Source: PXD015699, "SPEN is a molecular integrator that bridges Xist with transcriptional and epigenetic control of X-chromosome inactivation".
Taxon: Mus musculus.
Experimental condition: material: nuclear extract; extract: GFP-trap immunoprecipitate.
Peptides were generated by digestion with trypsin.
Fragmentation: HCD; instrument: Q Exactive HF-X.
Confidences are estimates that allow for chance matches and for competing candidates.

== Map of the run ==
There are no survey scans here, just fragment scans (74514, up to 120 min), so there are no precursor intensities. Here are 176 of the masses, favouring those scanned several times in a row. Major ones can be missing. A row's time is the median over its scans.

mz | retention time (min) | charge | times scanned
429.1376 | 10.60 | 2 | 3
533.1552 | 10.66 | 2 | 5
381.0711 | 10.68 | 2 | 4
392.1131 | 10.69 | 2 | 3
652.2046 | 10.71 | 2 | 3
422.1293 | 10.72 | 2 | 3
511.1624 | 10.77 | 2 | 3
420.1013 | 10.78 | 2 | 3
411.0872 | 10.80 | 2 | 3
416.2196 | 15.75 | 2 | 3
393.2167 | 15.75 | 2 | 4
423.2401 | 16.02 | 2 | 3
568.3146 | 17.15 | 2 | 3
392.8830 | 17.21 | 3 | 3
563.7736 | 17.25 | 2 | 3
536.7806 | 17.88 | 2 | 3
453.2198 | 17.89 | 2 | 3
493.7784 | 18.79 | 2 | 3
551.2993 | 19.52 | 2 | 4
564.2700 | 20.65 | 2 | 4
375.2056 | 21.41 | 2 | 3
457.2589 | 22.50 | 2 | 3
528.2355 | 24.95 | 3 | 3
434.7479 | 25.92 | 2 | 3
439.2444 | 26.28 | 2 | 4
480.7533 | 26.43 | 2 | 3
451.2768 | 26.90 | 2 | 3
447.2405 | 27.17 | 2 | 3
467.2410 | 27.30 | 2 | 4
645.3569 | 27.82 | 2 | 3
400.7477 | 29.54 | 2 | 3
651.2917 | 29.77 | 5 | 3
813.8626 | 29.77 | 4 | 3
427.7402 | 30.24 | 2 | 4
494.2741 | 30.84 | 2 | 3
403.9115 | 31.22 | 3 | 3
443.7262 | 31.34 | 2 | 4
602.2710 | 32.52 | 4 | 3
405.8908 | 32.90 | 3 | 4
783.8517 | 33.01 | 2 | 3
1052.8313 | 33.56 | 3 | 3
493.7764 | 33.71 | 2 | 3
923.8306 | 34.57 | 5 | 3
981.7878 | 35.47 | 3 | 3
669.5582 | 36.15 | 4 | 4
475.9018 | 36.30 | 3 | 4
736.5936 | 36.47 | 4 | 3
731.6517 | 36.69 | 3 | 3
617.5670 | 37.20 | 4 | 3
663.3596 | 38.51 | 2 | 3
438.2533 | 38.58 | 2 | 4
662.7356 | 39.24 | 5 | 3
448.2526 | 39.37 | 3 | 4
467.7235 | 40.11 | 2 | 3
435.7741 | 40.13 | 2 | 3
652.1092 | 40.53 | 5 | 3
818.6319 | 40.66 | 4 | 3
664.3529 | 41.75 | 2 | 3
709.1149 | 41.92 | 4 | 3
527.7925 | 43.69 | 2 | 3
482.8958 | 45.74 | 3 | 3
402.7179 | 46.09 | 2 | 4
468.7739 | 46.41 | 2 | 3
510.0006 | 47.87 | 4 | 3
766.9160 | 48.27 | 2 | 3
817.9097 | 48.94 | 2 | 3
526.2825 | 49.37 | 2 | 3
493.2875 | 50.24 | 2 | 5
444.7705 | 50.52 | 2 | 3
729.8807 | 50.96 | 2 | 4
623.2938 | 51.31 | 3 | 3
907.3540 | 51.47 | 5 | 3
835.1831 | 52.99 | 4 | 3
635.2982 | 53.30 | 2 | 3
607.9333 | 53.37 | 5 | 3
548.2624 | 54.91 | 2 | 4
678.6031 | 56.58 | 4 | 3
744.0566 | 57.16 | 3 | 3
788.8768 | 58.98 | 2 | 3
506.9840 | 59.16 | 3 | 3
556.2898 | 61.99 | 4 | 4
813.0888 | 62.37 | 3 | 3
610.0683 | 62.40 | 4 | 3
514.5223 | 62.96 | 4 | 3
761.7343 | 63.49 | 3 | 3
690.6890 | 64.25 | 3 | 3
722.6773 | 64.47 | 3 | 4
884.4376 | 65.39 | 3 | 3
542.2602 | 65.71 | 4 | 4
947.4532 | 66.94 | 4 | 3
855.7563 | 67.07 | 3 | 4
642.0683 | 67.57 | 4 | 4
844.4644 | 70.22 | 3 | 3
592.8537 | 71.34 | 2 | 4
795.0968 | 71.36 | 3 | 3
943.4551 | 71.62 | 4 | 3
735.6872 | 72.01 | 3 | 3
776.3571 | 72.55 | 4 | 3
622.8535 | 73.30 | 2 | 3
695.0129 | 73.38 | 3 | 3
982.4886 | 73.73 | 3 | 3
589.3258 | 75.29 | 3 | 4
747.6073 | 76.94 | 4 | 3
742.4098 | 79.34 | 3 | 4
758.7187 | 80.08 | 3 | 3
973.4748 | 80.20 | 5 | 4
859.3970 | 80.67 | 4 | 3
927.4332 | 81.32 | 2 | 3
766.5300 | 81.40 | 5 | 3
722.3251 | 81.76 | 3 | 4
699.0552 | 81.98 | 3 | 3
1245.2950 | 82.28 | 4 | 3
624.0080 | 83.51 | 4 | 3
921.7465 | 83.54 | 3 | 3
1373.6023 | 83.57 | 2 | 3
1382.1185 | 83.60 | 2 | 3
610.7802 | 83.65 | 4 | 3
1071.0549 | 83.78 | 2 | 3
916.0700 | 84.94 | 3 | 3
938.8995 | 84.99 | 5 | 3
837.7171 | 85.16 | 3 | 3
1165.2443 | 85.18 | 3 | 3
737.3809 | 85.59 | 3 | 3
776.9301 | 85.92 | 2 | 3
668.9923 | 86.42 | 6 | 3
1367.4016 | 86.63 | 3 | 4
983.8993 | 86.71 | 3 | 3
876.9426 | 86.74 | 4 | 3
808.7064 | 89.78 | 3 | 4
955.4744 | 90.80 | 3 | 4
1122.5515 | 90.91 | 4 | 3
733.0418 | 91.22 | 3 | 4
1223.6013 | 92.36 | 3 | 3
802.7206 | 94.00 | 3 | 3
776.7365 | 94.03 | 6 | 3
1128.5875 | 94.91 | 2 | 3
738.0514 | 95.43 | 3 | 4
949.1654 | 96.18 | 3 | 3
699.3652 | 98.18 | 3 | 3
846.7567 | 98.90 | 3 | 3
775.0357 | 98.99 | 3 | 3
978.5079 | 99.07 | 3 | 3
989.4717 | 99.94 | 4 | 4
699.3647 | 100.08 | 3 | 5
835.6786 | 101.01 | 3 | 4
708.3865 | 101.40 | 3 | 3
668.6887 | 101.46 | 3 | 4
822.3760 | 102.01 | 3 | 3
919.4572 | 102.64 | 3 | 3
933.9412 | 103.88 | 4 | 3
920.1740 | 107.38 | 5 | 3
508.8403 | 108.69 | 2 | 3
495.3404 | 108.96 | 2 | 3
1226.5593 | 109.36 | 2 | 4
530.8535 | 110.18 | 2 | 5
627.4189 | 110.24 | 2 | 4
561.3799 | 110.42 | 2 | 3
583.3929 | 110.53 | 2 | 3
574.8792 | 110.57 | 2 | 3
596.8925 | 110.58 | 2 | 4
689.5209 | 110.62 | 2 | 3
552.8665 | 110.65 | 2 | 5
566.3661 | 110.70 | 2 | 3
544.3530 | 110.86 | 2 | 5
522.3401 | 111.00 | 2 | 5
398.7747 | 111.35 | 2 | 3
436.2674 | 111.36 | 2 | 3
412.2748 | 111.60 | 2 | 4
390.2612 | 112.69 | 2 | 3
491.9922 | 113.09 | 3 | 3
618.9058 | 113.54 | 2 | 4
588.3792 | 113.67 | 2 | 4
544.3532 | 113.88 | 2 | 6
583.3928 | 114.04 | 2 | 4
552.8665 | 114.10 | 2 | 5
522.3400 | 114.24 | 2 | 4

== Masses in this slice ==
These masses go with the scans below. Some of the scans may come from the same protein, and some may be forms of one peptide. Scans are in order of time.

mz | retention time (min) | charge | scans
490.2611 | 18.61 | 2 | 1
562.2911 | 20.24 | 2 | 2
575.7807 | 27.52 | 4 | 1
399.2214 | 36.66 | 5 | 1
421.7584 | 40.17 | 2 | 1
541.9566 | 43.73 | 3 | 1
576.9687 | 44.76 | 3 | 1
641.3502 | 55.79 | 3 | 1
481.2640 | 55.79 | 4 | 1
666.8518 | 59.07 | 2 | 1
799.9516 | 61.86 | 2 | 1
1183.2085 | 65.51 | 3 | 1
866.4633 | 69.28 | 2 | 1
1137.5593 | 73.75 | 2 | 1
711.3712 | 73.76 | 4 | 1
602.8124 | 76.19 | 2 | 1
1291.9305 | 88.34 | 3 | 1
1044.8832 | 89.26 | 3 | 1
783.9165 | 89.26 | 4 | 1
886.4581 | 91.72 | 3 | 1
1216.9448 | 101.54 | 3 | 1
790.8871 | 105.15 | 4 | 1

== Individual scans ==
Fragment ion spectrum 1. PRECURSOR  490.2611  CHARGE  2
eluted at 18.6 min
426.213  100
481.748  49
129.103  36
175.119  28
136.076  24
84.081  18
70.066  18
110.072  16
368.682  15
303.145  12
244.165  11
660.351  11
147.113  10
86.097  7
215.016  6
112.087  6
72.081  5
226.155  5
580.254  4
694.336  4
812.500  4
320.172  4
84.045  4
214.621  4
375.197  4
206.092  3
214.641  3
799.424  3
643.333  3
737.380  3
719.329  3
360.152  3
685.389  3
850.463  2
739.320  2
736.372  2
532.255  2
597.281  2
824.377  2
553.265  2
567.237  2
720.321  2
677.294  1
Interpreted peaks: 147.113 y1, 244.165 y2, 660.351 y5, 320.172 b2, 580.254 b4, 368.682 b5²⁺, 129.103 y1-H2O, 226.155 y2-H2O, 799.424 y6-NH3, 303.145 b2-NH3, 719.329 b5-NH3, 481.748 p-NH3²⁺, 70.066 Imm-P, 84.045 Imm-E-H2O, 84.081 Imm-K-NH3, 112.087 Imm-R-NH3, 136.076 Imm-Y
Ranked matches: {"YRMERPK": "90%"}
Source protein: Pre-mRNA-processing factor 6 (Prpf6, Q91YR7)

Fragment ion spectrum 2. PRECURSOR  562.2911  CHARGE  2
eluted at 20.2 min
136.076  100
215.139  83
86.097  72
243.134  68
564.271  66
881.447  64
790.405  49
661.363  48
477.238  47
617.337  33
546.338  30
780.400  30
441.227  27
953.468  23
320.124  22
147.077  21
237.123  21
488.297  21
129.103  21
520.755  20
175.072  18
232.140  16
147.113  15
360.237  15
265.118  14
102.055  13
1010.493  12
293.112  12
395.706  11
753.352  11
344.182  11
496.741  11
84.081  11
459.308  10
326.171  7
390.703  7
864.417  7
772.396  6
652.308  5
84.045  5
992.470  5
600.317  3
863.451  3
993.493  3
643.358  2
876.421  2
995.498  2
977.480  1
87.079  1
Interpreted peaks: 147.113 y1, 488.297 y4, 617.337 y5, 780.400 y6, 390.703 y6²⁺, 881.447 y7, 441.227 y7²⁺, 1010.493 y8, 243.134 b2, 344.182 b3, 129.103 y1-H2O, 864.417 y7-NH3, 496.741 y8-H2O²⁺, 326.171 b3-H2O, 215.139 a2, 237.123 internal-TY-CO, 265.118 internal-TY, 293.112 internal-YE, 84.045 Imm-E-H2O, 84.081 Imm-K-NH3, 86.097 Imm-L/I, 102.055 Imm-E, 136.076 Imm-Y
Ranked matches: {"LETYENARK": "99%"}
Source protein: Pre-mRNA-processing factor 6 (Prpf6, Q91YR7)

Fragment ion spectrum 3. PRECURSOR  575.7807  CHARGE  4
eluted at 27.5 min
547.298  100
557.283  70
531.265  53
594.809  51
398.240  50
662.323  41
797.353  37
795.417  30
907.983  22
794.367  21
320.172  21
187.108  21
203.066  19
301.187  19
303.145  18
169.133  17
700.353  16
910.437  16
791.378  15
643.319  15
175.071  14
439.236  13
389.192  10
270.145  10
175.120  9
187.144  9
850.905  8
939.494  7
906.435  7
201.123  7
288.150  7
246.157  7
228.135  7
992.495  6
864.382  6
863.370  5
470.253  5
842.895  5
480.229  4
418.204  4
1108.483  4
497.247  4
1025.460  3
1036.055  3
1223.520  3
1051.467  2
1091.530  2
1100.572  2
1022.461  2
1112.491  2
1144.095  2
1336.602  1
Interpreted peaks: 301.187 y3, 398.240 y4, 439.236 y8²⁺, 992.495 y9, 594.809 y11²⁺, 643.319 y18³⁺, 662.323 y19³⁺, 203.066 b2, 1112.491 b11, 187.108 y2-NH3, 175.071 a2, 480.229 internal-DRHA
Ranked matches: {"SDIGPARDANDPVDDRHAPPGK": "90%"}
Source protein: Pre-mRNA-processing factor 6 (Prpf6, Q91YR7)

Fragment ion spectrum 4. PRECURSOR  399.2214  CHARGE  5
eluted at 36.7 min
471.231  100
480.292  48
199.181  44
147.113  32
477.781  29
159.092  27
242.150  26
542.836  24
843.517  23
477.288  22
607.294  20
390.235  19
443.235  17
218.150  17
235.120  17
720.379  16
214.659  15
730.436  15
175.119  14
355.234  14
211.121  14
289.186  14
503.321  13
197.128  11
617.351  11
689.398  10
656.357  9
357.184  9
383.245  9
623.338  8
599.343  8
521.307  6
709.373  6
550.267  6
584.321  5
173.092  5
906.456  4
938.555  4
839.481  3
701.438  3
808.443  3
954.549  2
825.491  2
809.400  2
Interpreted peaks: 147.113 y1, 218.150 y2, 289.186 y3, 390.235 y4, 503.321 y5, 689.398 y6, 656.357 y11²⁺, 471.231 b4, 211.121 b2-NH3, 443.235 a4, 607.294 internal-PTDRH, 720.379 internal-PTDRHI, 159.092 Imm-W
Ranked matches: {"ARENIPTDRHIWITAAK": "99%"}
Source protein: Pre-mRNA-processing factor 6 (Prpf6, Q91YR7)
Likely interfering peptide: ILQLLHPHVK (3+), giving 355.234 b3, 480.292 y4, 617.351 y5, 730.436 y6, 843.517 y7

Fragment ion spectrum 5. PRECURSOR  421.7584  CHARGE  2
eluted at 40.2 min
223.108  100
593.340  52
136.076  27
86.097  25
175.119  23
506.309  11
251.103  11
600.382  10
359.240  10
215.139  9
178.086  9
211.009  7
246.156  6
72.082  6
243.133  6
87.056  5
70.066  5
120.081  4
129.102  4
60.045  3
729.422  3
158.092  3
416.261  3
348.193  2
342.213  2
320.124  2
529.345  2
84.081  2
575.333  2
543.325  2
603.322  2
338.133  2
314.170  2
Interpreted peaks: 175.119 y1, 416.261 y3, 529.345 y4, 600.382 y5, 729.422 y6, 243.133 b2, 314.170 b3, 158.092 y1-NH3, 215.139 a2, 86.097 Imm-L/I
Ranked matches: {"LEALLQR": "99%"}
Source protein: Pre-mRNA-processing factor 6 (Prpf6, Q91YR7) (or a close relative)
Likely interfering peptide: SYSFIAR (2+), giving 246.156 y2, 251.103 b2, 338.133 b3, 359.240 y3, 506.309 y4, 593.340 y5

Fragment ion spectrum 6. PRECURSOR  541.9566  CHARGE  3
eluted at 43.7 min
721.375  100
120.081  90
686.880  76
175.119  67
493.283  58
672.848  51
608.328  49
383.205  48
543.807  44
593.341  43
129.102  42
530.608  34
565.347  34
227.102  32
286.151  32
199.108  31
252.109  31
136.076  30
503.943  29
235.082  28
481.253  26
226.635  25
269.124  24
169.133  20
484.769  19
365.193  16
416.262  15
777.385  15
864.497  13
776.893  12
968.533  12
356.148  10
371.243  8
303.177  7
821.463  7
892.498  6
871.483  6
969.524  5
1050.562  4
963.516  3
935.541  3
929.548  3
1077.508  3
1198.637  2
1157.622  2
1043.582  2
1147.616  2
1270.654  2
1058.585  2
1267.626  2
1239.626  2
Interpreted peaks: 175.119 y1, 303.177 y2, 416.262 y3, 929.548 y8, 1058.585 y9, 686.880 y12²⁺, 503.943 y13³⁺, 252.109 b2, 286.151 y2-NH3, 235.082 b2-NH3, 1077.508 b10-H2O
Ranked matches: {"NHGTRESLEALLQR": "90%"}
Source protein: Pre-mRNA-processing factor 6 (Prpf6, Q91YR7)
Likely interfering peptide: FDSEPSAAALEHPVR (3+), giving 371.243 y3, 821.463 y7, 892.498 y8, 1147.616 y11

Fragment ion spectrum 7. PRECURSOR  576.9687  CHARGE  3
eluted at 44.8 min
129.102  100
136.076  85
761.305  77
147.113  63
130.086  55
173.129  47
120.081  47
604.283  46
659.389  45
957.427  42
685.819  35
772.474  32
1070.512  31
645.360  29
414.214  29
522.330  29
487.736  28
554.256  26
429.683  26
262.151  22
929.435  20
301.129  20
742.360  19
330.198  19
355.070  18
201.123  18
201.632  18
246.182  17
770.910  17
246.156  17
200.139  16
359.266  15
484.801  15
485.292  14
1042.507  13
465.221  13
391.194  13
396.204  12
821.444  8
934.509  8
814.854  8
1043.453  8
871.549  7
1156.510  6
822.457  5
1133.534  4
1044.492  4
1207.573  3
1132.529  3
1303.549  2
Interpreted peaks: 147.113 y1, 246.182 y2, 359.266 y3, 522.330 y4, 659.389 y5, 330.198 y5²⁺, 772.474 y6, 871.549 y7, 484.801 y8²⁺, 770.910 y13²⁺, 761.305 b7, 429.683 b8²⁺, 957.427 b9, 1070.512 b10, 1207.573 b11, 604.283 b11²⁺, 685.819 b12²⁺, 742.360 b13²⁺, 129.102 y1-H2O, 130.086 y1-NH3, 929.435 a9, 301.129 internal-HY, 414.214 internal-IHY, 136.076 Imm-Y
Ranked matches: {"STDDRGEPVIHYLVK": "99%"}
Source protein: Chromodomain-helicase-DNA-binding protein 7 (Chd7, A2AJK6)

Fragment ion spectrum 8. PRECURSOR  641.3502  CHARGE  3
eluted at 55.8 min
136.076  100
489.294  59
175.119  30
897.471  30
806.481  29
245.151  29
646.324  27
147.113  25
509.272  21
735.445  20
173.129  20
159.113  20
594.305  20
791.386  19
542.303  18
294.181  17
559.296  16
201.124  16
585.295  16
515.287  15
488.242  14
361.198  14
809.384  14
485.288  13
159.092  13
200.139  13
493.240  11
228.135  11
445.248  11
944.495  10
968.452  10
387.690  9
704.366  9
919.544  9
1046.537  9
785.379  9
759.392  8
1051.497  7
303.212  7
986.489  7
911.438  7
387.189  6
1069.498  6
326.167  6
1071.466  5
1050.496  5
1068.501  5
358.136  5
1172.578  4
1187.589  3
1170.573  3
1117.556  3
Interpreted peaks: 147.113 y1, 294.181 y2, 509.272 y4, 735.445 y6, 806.481 y7, 897.471 y16²⁺, 387.690 b7²⁺, 1187.589 b11, 594.305 b11²⁺, 493.240 b9-H2O²⁺, 1170.573 b11-NH3, 585.295 b11-H2O²⁺
Ranked matches: {"KGTSREDQTLALLSQFK": "99%"}
Source protein: Spliceosome-associated protein CWC27 homolog (Cwc27, Q3TKY6)

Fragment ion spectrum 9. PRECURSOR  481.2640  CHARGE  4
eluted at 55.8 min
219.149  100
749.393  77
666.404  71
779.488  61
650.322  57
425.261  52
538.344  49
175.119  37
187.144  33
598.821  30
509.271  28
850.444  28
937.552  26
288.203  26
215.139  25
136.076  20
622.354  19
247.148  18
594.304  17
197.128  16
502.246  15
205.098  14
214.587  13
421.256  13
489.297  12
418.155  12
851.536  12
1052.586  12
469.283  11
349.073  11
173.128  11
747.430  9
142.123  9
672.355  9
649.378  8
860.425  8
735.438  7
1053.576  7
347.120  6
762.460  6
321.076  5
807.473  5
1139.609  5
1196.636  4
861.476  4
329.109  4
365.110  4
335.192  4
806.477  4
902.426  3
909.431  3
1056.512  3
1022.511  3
The same neutral mass as scan 8, at another charge and at about the same time. The peaks in common include scan 8's b11²⁺, y4, y6 and y7.
Interpreted peaks: 509.271 y4, 622.354 y5, 735.438 y6, 806.477 y7, 902.426 b8, 502.246 b9²⁺, 594.304 b11²⁺
Ranked matches: {"KGTSREDQTLALLSQFK": "90%"}
Source protein: Spliceosome-associated protein CWC27 homolog (Cwc27, Q3TKY6)
Likely interfering peptide: VFGSDSALQIHLR (3+), giving 175.119 y1, 288.203 y2, 425.261 y3, 538.344 y4, 666.404 y5, 779.488 y6, 937.552 y8, 1052.586 y9, 1139.609 y10, 1196.636 y11

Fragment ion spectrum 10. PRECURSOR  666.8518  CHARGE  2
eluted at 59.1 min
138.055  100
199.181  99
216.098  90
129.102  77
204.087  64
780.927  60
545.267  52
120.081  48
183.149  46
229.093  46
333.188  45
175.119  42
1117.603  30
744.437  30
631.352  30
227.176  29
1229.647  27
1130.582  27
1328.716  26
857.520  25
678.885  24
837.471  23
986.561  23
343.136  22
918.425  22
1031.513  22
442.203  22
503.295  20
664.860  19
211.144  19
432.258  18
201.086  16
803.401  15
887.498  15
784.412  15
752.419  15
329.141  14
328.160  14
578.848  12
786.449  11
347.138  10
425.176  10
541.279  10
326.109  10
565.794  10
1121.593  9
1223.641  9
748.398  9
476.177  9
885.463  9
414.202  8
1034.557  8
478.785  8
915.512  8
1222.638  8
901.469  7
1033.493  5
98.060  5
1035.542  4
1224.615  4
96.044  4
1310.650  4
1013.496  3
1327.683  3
Interpreted peaks: 175.119 y1, 432.258 y4, 503.295 y5, 631.352 y6, 744.437 y7, 857.520 y8, 986.561 y9, 1117.603 y10, 216.098 b2, 347.138 b3, 476.177 b4
Ranked matches: {"SQMELLQAGLSR": "99%"}
Source protein: Chromodomain-helicase-DNA-binding protein 7 (Chd7, A2AJK6)

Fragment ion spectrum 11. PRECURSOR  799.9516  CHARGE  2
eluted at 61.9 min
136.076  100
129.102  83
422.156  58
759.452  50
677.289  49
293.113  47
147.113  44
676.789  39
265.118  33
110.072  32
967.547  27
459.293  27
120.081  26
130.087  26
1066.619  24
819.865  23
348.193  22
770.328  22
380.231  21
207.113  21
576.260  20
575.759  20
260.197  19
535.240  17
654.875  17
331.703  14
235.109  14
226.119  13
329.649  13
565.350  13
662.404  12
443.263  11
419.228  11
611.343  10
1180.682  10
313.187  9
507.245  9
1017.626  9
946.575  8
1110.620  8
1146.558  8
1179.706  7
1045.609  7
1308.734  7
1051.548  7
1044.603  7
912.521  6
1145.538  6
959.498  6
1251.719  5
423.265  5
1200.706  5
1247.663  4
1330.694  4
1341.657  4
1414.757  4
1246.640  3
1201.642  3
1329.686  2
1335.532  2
Interpreted peaks: 147.113 y1, 459.293 y4, 946.575 y8, 1017.626 y9, 1180.682 y10, 1251.719 y11, 1414.757 y12, 348.193 b3, 419.228 b4, 129.102 y1-H2O, 130.087 y1-NH3, 313.187 internal-ALQ, 120.081 Imm-F, 136.076 Imm-Y
Ranked matches: {"AIYAYALQVFPSKK": "99%"}
Source protein: Pre-mRNA-processing factor 6 (Prpf6, Q91YR7)
Likely interfering peptide: YEEIVKEVSTYIK (2+), giving 260.197 y2, 293.113 b2, 422.156 b3, 535.240 b4, 611.343 y5, 967.547 y8, 1066.619 y9, 1179.706 y10, 1341.657 b11

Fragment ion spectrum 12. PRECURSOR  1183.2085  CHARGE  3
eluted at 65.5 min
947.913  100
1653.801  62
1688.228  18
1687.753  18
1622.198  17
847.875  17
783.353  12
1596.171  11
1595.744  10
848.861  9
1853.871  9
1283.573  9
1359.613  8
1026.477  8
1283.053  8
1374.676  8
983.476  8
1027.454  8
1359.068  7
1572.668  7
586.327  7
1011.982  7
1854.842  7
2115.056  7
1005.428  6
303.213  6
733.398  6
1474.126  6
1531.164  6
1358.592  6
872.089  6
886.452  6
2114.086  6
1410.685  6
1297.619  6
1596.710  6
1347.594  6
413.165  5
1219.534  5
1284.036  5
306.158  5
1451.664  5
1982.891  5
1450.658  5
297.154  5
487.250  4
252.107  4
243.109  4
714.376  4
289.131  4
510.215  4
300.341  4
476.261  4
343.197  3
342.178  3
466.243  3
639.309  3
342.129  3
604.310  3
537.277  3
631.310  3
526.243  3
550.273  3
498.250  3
Interpreted peaks: 783.353 y15²⁺, 847.875 y16²⁺, 947.913 y18²⁺, 1005.428 y19²⁺, 1283.053 y23²⁺, 1347.594 y24²⁺, 243.109 b3, 342.178 b4, 983.476 b9, 1297.619 b11, 1410.685 b12, 1653.801 b14, 1853.871 b16, 1982.891 b17, 1474.126 y26-NH3²⁺
Ranked matches: {"ANGVEINREQWIQDAEECD(-h2o)RAGSVATCQAVM(ox)R": "15%", "ANGVEINREQWIQDAEECDRAGS(-h2o)VATCQAVM(ox)R": "15%", "ANGVEINREQWIQDAEECDRAGSVAT(-h2o)CQAVM(ox)R": "10%"}
Source protein: Pre-mRNA-processing factor 6 (Prpf6, Q91YR7), if the peptide is right

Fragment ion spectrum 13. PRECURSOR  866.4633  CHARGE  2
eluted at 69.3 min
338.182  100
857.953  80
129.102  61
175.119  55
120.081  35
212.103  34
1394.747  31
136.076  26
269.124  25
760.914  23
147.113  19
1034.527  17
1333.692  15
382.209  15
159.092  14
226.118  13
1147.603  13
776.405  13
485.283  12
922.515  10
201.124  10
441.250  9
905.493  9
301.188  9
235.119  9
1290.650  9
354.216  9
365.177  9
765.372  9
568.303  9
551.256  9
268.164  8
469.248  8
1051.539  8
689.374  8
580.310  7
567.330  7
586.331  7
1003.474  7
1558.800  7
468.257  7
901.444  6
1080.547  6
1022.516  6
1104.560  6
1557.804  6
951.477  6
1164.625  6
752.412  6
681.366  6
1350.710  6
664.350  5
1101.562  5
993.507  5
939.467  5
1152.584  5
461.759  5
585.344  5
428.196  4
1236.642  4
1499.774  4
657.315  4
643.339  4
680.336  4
Interpreted peaks: 175.119 y1, 338.182 y2, 580.310 y4, 922.515 y7, 461.759 y7²⁺, 1350.710 y10, 760.914 y12²⁺, 212.103 b2, 269.124 b3, 382.209 b4, 681.366 b6, 1394.747 b12, 1557.804 b13, 1034.527 y8-NH3, 1147.603 y9-NH3, 1333.692 y10-NH3, 551.256 b5-NH3, 664.350 b6-NH3, 568.303 b10-NH3²⁺, 354.216 a4, 857.953 p-NH3²⁺, 268.164 internal-PGL, 567.330 internal-PGLWL, 136.076 Imm-Y, 159.092 Imm-W, 1558.800 b13 13C
Ranked matches: {"NPGLWLESVRLEYR": "99%"}
Source protein: Pre-mRNA-processing factor 6 (Prpf6, Q91YR7)

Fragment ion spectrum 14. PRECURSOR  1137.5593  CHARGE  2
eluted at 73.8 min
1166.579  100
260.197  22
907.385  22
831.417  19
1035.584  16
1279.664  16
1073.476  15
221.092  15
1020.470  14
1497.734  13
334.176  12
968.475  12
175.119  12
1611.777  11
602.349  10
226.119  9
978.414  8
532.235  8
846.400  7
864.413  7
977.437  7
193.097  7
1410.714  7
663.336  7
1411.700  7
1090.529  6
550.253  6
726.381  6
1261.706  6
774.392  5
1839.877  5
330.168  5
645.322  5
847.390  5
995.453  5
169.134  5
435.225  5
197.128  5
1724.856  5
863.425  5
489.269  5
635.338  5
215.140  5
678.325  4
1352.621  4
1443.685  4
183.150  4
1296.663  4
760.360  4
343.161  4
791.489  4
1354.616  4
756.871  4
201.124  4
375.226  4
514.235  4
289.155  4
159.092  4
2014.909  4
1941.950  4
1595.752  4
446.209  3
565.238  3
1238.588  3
Interpreted peaks: 260.197 y2, 375.226 y3, 489.269 y4, 602.349 y5, 774.392 y7, 831.417 y8, 968.475 y9, 1166.579 y11, 1279.664 y12, 1410.714 y13, 1497.734 y14, 1611.777 y15, 1724.856 y16, 1839.877 y17, 221.092 b2, 334.176 b3, 435.225 b4, 550.253 b5, 663.336 b6, 864.413 b8, 995.453 b9, 1443.685 b13, 2014.909 b19, 532.235 b5-H2O, 645.322 b6-H2O, 760.360 b7-NH3, 846.400 b8-H2O, 847.390 b8-NH3, 977.437 b9-H2O, 978.414 b9-NH3, 1090.529 b10-H2O, 193.097 a2, 635.338 a6, 197.128 internal-LT-H2O, 215.140 internal-LT, 330.168 internal-LTD, 343.161 internal-DLN, 446.209 internal-LNSM, 565.238 internal-PTHGGD
Ranked matches: {"GYLTDLNSMIPTHGGDINDIK": "99%"}
Source protein: Pre-mRNA-processing factor 6 (Prpf6, Q91YR7)

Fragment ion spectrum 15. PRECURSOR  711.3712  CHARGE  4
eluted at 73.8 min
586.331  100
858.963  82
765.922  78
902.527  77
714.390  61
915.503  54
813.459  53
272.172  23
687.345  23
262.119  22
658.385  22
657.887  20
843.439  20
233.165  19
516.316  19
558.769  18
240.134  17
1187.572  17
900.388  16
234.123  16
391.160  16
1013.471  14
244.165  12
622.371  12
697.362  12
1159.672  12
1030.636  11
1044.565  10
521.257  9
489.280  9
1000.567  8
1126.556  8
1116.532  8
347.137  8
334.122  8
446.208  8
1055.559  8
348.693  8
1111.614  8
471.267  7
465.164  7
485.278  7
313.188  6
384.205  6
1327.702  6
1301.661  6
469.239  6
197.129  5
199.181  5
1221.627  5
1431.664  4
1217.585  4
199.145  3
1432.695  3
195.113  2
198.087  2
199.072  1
Interpreted peaks: 622.371 y10²⁺, 657.887 y11²⁺, 765.922 y13²⁺, 858.963 y14²⁺, 915.503 y15²⁺, 1000.567 y17²⁺, 313.188 b3, 900.388 b9, 1013.471 b10, 1126.556 b11, 469.239 internal-PNSGI, 658.385 y11²⁺ 13C
Ranked matches: {"ALQECPNSGILWSEAVFLEARPQRK": "90%"}
Source protein: Pre-mRNA-processing factor 6 (Prpf6, Q91YR7)

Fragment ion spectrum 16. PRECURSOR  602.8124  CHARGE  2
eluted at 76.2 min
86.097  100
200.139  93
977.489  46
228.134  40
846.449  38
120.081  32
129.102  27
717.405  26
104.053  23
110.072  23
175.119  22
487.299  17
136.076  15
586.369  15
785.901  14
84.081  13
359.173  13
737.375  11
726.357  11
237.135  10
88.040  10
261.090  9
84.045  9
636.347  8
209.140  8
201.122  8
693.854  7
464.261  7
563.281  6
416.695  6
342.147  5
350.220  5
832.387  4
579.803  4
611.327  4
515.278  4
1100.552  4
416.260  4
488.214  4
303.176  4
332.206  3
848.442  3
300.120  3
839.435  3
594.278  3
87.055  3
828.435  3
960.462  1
Interpreted peaks: 175.119 y1, 416.260 y3, 487.299 y4, 586.369 y5, 717.405 y6, 846.449 y7, 977.489 y8, 228.134 b2, 359.173 b3, 488.214 b4, 828.435 y7-H2O, 960.462 y8-NH3, 342.147 b3-NH3, 87.055 a1, 200.139 a2, 261.090 internal-ME, 84.045 Imm-E-H2O, 86.097 Imm-L/I, 104.053 Imm-M
Ranked matches: {"NLMEMVAQLR": "99%"}
Source protein: Chromodomain-helicase-DNA-binding protein 7 (Chd7, A2AJK6)

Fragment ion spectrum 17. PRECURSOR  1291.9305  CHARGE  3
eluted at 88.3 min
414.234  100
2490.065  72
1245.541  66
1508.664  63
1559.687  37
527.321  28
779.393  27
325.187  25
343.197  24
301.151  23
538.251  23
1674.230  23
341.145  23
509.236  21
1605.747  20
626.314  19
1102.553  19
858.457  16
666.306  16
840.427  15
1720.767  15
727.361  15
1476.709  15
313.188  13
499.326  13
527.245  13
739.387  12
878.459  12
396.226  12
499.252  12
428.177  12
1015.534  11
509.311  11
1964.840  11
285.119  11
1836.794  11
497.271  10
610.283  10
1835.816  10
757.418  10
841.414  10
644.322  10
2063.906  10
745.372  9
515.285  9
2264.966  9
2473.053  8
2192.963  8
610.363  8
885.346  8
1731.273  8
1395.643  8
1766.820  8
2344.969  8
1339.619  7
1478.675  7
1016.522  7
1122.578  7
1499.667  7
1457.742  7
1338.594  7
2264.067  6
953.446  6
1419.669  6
Interpreted peaks: 538.251 y4, 666.306 y5, 779.393 y6, 878.459 y7, 1015.534 y8, 1102.553 y9, 1419.669 y11, 1476.709 y12, 1605.747 y13, 1720.767 y14, 1835.816 y15, 1964.840 y16, 2063.906 y17, 2192.963 y18, 2490.065 y21, 1245.541 y21²⁺, 1338.594 y23²⁺, 1508.664 y26²⁺, 1674.230 y29²⁺, 343.197 b3, 414.234 b4, 527.321 b5, 757.418 b7, 858.457 b8, 499.252 y8-H2O²⁺, 2473.053 y21-NH3, 1499.667 y26-H2O²⁺, 325.187 b3-H2O, 396.226 b4-H2O, 509.311 b5-H2O, 610.363 b6-H2O, 499.326 a5, 301.151 internal-TQA, 313.188 internal-QAI, 341.145 internal-PEN, 428.177 internal-PENS, 527.245 internal-PENSV
Ranked matches: {"LTQAITETPENSVPEAEVEDDEGWMSHVLQFEDK": "99%"}
Source protein: Spliceosome-associated protein CWC27 homolog (Cwc27, Q3TKY6)

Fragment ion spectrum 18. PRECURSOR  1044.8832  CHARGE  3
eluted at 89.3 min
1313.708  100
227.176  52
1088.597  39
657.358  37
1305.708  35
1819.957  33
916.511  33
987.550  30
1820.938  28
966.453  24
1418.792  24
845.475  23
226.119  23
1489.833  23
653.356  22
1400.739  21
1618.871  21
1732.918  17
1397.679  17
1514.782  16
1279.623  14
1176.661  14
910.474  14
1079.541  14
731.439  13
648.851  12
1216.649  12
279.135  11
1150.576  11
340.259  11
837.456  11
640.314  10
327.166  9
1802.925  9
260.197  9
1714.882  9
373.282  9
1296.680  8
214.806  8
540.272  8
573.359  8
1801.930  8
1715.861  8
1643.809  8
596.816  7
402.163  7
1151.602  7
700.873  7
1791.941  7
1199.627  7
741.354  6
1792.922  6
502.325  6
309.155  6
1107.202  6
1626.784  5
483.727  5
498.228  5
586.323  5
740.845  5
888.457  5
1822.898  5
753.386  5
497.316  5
Interpreted peaks: 260.197 y2, 373.282 y3, 502.325 y4, 573.359 y5, 845.475 y8, 916.511 y9, 987.550 y10, 1088.597 y11, 1216.649 y12, 1313.708 y13, 657.358 y13²⁺, 1400.739 y14, 700.873 y14²⁺, 1514.782 y15, 227.176 b2, 340.259 b3, 1176.661 b10, 1305.708 b11, 653.356 b11²⁺, 1418.792 b12, 1489.833 b13, 1618.871 b14, 1732.918 b15, 1819.957 b16, 910.474 b16²⁺, 1199.627 y12-NH3, 1296.680 y13-NH3, 648.851 y13-NH3²⁺, 1801.930 b16-H2O, 1802.925 b16-NH3, 1791.941 a16, 226.119 internal-PQ, 309.155 internal-PQT-H2O, 327.166 internal-PQT, 402.163 internal-AENS, 498.228 internal-PERD
Ranked matches: {"LLIPERDPLEEIAENSPQTAANSAAELLK": "99%"}
Source protein: Tensin-3 (Tns3, Q5SSZ5)

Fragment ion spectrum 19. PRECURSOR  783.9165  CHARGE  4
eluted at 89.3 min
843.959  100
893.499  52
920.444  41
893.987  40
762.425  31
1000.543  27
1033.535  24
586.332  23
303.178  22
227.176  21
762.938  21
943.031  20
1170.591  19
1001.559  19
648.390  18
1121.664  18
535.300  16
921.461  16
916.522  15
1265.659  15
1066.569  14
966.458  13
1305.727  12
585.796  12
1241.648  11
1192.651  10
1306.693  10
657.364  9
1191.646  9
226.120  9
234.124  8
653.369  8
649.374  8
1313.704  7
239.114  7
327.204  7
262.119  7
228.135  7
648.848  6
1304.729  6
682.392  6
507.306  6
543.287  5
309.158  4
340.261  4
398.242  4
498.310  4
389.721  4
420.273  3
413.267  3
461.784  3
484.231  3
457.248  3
Same neutral mass as scan 18, at another charge and at about the same time. Recurring here: scan 18's b2, b3, b11, b11²⁺, y9, y13 and y13²⁺.
Interpreted peaks: 916.522 y9, 1313.704 y13, 657.364 y13²⁺, 227.176 b2, 340.261 b3, 1305.727 b11, 653.369 b11²⁺, 648.848 y13-NH3²⁺
Ranked matches: {"LLIPERDPLEEIAENSPQTAANSAAELLK": "60%"}
Source protein: Tensin-3 (Tns3, Q5SSZ5), if the peptide is right

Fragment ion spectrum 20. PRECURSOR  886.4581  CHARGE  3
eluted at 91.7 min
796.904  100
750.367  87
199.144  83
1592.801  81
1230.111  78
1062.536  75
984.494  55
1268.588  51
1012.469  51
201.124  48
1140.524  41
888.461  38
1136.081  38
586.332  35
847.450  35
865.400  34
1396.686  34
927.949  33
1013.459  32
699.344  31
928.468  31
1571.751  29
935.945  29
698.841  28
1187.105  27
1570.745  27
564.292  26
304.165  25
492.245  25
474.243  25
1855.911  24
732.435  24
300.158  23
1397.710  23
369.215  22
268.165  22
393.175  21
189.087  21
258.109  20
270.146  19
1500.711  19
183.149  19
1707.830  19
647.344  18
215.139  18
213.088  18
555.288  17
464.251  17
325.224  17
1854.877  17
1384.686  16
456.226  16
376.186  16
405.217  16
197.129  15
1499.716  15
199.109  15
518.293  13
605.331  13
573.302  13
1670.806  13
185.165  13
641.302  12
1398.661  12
Interpreted peaks: 564.292 y4, 750.367 y5, 865.400 y6, 1012.469 y7, 1140.524 y8, 1268.588 y9, 1396.686 y10, 698.841 y10²⁺, 1592.801 y12, 796.904 y12²⁺, 1707.830 y13, 1854.877 y14, 927.949 y14²⁺, 984.494 y15²⁺, 1062.536 y17²⁺, 1136.081 y18²⁺, 1230.111 y20²⁺, 199.144 b2, 268.165 b3-H2O, 369.215 b4-H2O, 573.302 b6-H2O, 888.461 b16-NH3²⁺, 189.087 internal-ST, 197.129 internal-PV, 213.088 internal-DP, 304.165 internal-FGV, 325.224 internal-PVK, 376.186 internal-IFD, 393.175 internal-STFG, 405.217 internal-TFGV, 699.344 y10²⁺ 13C
Ranked matches: {"VVSTFGVIFDPVKQQFDWNQFR": "99%"}
Source protein: Chromodomain-helicase-DNA-binding protein 7 (Chd7, A2AJK6)

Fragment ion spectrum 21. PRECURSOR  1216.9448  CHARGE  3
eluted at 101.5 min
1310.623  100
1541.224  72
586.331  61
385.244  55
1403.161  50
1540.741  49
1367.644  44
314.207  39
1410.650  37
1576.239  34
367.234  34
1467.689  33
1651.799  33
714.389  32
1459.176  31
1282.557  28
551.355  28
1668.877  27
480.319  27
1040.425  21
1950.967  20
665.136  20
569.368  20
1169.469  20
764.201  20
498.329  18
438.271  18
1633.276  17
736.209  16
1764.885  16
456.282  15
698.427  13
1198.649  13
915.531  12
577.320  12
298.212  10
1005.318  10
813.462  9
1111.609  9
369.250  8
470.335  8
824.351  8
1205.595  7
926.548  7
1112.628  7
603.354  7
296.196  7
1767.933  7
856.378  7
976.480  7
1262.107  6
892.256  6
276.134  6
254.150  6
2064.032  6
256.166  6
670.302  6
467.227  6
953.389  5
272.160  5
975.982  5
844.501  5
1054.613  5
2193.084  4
Interpreted peaks: 467.227 y3, 824.351 y6, 953.389 y7, 1040.425 y8, 1169.469 y9, 1282.557 y10, 1410.650 y11, 1651.799 y14, 1764.885 y15, 1950.967 y16, 975.982 y16²⁺, 2064.032 y17, 2193.084 y18, 1262.107 y21²⁺, 1310.623 y22²⁺, 1367.644 y23²⁺, 1403.161 y24²⁺, 1540.741 y26²⁺, 1576.239 y27²⁺, 314.207 b3, 385.244 b4, 498.329 b5, 569.368 b6, 844.501 b8, 915.531 b9, 296.196 b3-H2O, 367.234 b4-H2O, 480.319 b5-H2O, 551.355 b6-H2O, 698.427 b7-H2O, 470.335 a5, 256.166 internal-ALA, 276.134 internal-FQ, 298.212 internal-ILA, 369.250 internal-LALA, 670.302 internal-PNSEEI, 976.480 y16²⁺ 13C
Ranked matches: {"SILALAFQANPNSEEIWLAAVKLESENNEYER": "99%"}
Source protein: Pre-mRNA-processing factor 6 (Prpf6, Q91YR7)

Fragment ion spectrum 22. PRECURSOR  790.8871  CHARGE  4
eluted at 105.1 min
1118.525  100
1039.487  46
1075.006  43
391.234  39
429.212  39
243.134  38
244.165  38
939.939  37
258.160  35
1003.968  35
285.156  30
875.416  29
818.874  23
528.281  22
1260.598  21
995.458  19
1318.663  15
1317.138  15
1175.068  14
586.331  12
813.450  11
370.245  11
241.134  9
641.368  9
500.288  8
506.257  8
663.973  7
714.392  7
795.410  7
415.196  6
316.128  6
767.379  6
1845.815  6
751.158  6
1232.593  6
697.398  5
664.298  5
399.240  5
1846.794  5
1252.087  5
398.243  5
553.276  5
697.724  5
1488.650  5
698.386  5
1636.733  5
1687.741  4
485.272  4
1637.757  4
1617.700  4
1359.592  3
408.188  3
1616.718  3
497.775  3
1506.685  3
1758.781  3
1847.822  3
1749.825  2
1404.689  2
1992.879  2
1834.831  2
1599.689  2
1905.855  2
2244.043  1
Interpreted peaks: 244.165 y2, 391.234 y3, 506.257 y4, 1404.689 y11, 1636.733 y13, 818.874 y13²⁺, 1749.825 y14, 875.416 y14²⁺, 939.939 y15²⁺, 1003.968 y16²⁺, 1039.487 y17²⁺, 1075.006 y18²⁺, 1118.525 y19²⁺, 1175.068 y20²⁺, 1260.598 y22²⁺, 1317.138 y23²⁺, 243.134 b2, 429.212 b3, 528.281 b4, 641.368 b5, 698.386 b6, 995.458 y16-NH3²⁺, 1252.087 y22-NH3²⁺, 795.410 b7-NH3, 500.288 a4, 285.156 internal-LGN, 316.128 internal-EW, 399.240 internal-WVL, 415.196 internal-EWV
Ranked matches: {"LEWVLGNISAAQELCEEALRHYEDFPK": "99%"}
Source protein: Pre-mRNA-processing factor 6 (Prpf6, Q91YR7)

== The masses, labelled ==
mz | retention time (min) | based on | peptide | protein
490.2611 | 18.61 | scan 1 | YRMERPK | Prpf6
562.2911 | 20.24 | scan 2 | LETYENARK | Prpf6
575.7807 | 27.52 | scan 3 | SDIGPARDANDPVDDRHAPPGK | Prpf6
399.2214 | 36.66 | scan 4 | ARENIPTDRHIWITAAK | Prpf6
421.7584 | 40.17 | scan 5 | LEALLQR | Prpf6 (or a close relative)
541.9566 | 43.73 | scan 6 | NHGTRESLEALLQR | Prpf6
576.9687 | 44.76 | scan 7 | STDDRGEPVIHYLVK | Chd7
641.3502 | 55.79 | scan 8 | KGTSREDQTLALLSQFK | Cwc27
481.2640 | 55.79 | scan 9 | KGTSREDQTLALLSQFK | Cwc27
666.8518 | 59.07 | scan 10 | SQMELLQAGLSR | Chd7
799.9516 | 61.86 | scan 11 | AIYAYALQVFPSKK | Prpf6
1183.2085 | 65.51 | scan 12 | ANGVEINREQWIQDAEECD(-h2o)RAGSVATCQAVM(ox)R (only a guess) | Prpf6, if the peptide is right
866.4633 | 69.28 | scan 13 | NPGLWLESVRLEYR | Prpf6
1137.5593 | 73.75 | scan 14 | GYLTDLNSMIPTHGGDINDIK | Prpf6
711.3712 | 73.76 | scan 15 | ALQECPNSGILWSEAVFLEARPQRK | Prpf6
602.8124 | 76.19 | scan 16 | NLMEMVAQLR | Chd7
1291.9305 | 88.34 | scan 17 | LTQAITETPENSVPEAEVEDDEGWMSHVLQFEDK | Cwc27
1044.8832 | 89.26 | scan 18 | LLIPERDPLEEIAENSPQTAANSAAELLK | Tns3
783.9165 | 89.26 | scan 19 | LLIPERDPLEEIAENSPQTAANSAAELLK (uncertain) | Tns3, if the peptide is right
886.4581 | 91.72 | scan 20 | VVSTFGVIFDPVKQQFDWNQFR | Chd7
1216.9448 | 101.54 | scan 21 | SILALAFQANPNSEEIWLAAVKLESENNEYER | Prpf6
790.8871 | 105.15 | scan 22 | LEWVLGNISAAQELCEEALRHYEDFPK | Prpf6

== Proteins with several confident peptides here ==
- Scans 1, 2, 3, 4, 5, 6, 11, 13, 14, 15, 21 and 22: 12 peptides of Pre-mRNA-processing factor 6 (Prpf6, Q91YR7). These scans cover residues 32-53, 131-137, 272-292, 443-451, 456-472, 561-574, 586-599, 629-660, 684-710, 776-789 and 803-827 of its 941 residues. 1 of the peptides could also come from a close relative. Scan 12 may belong here too.
- Scans 7, 10, 16 and 20: 4 peptides of Chromodomain-helicase-DNA-binding protein 7 (Chd7, A2AJK6). These scans cover residues 883-897, 1967-1988, 2408-2417 and 2469-2480 of its 2986 residues.
- Scans 8, 9 and 17: 2 peptides of Spliceosome-associated protein CWC27 homolog (Cwc27, Q3TKY6). These scans cover residues 374-390 and 393-426 of its 469 residues.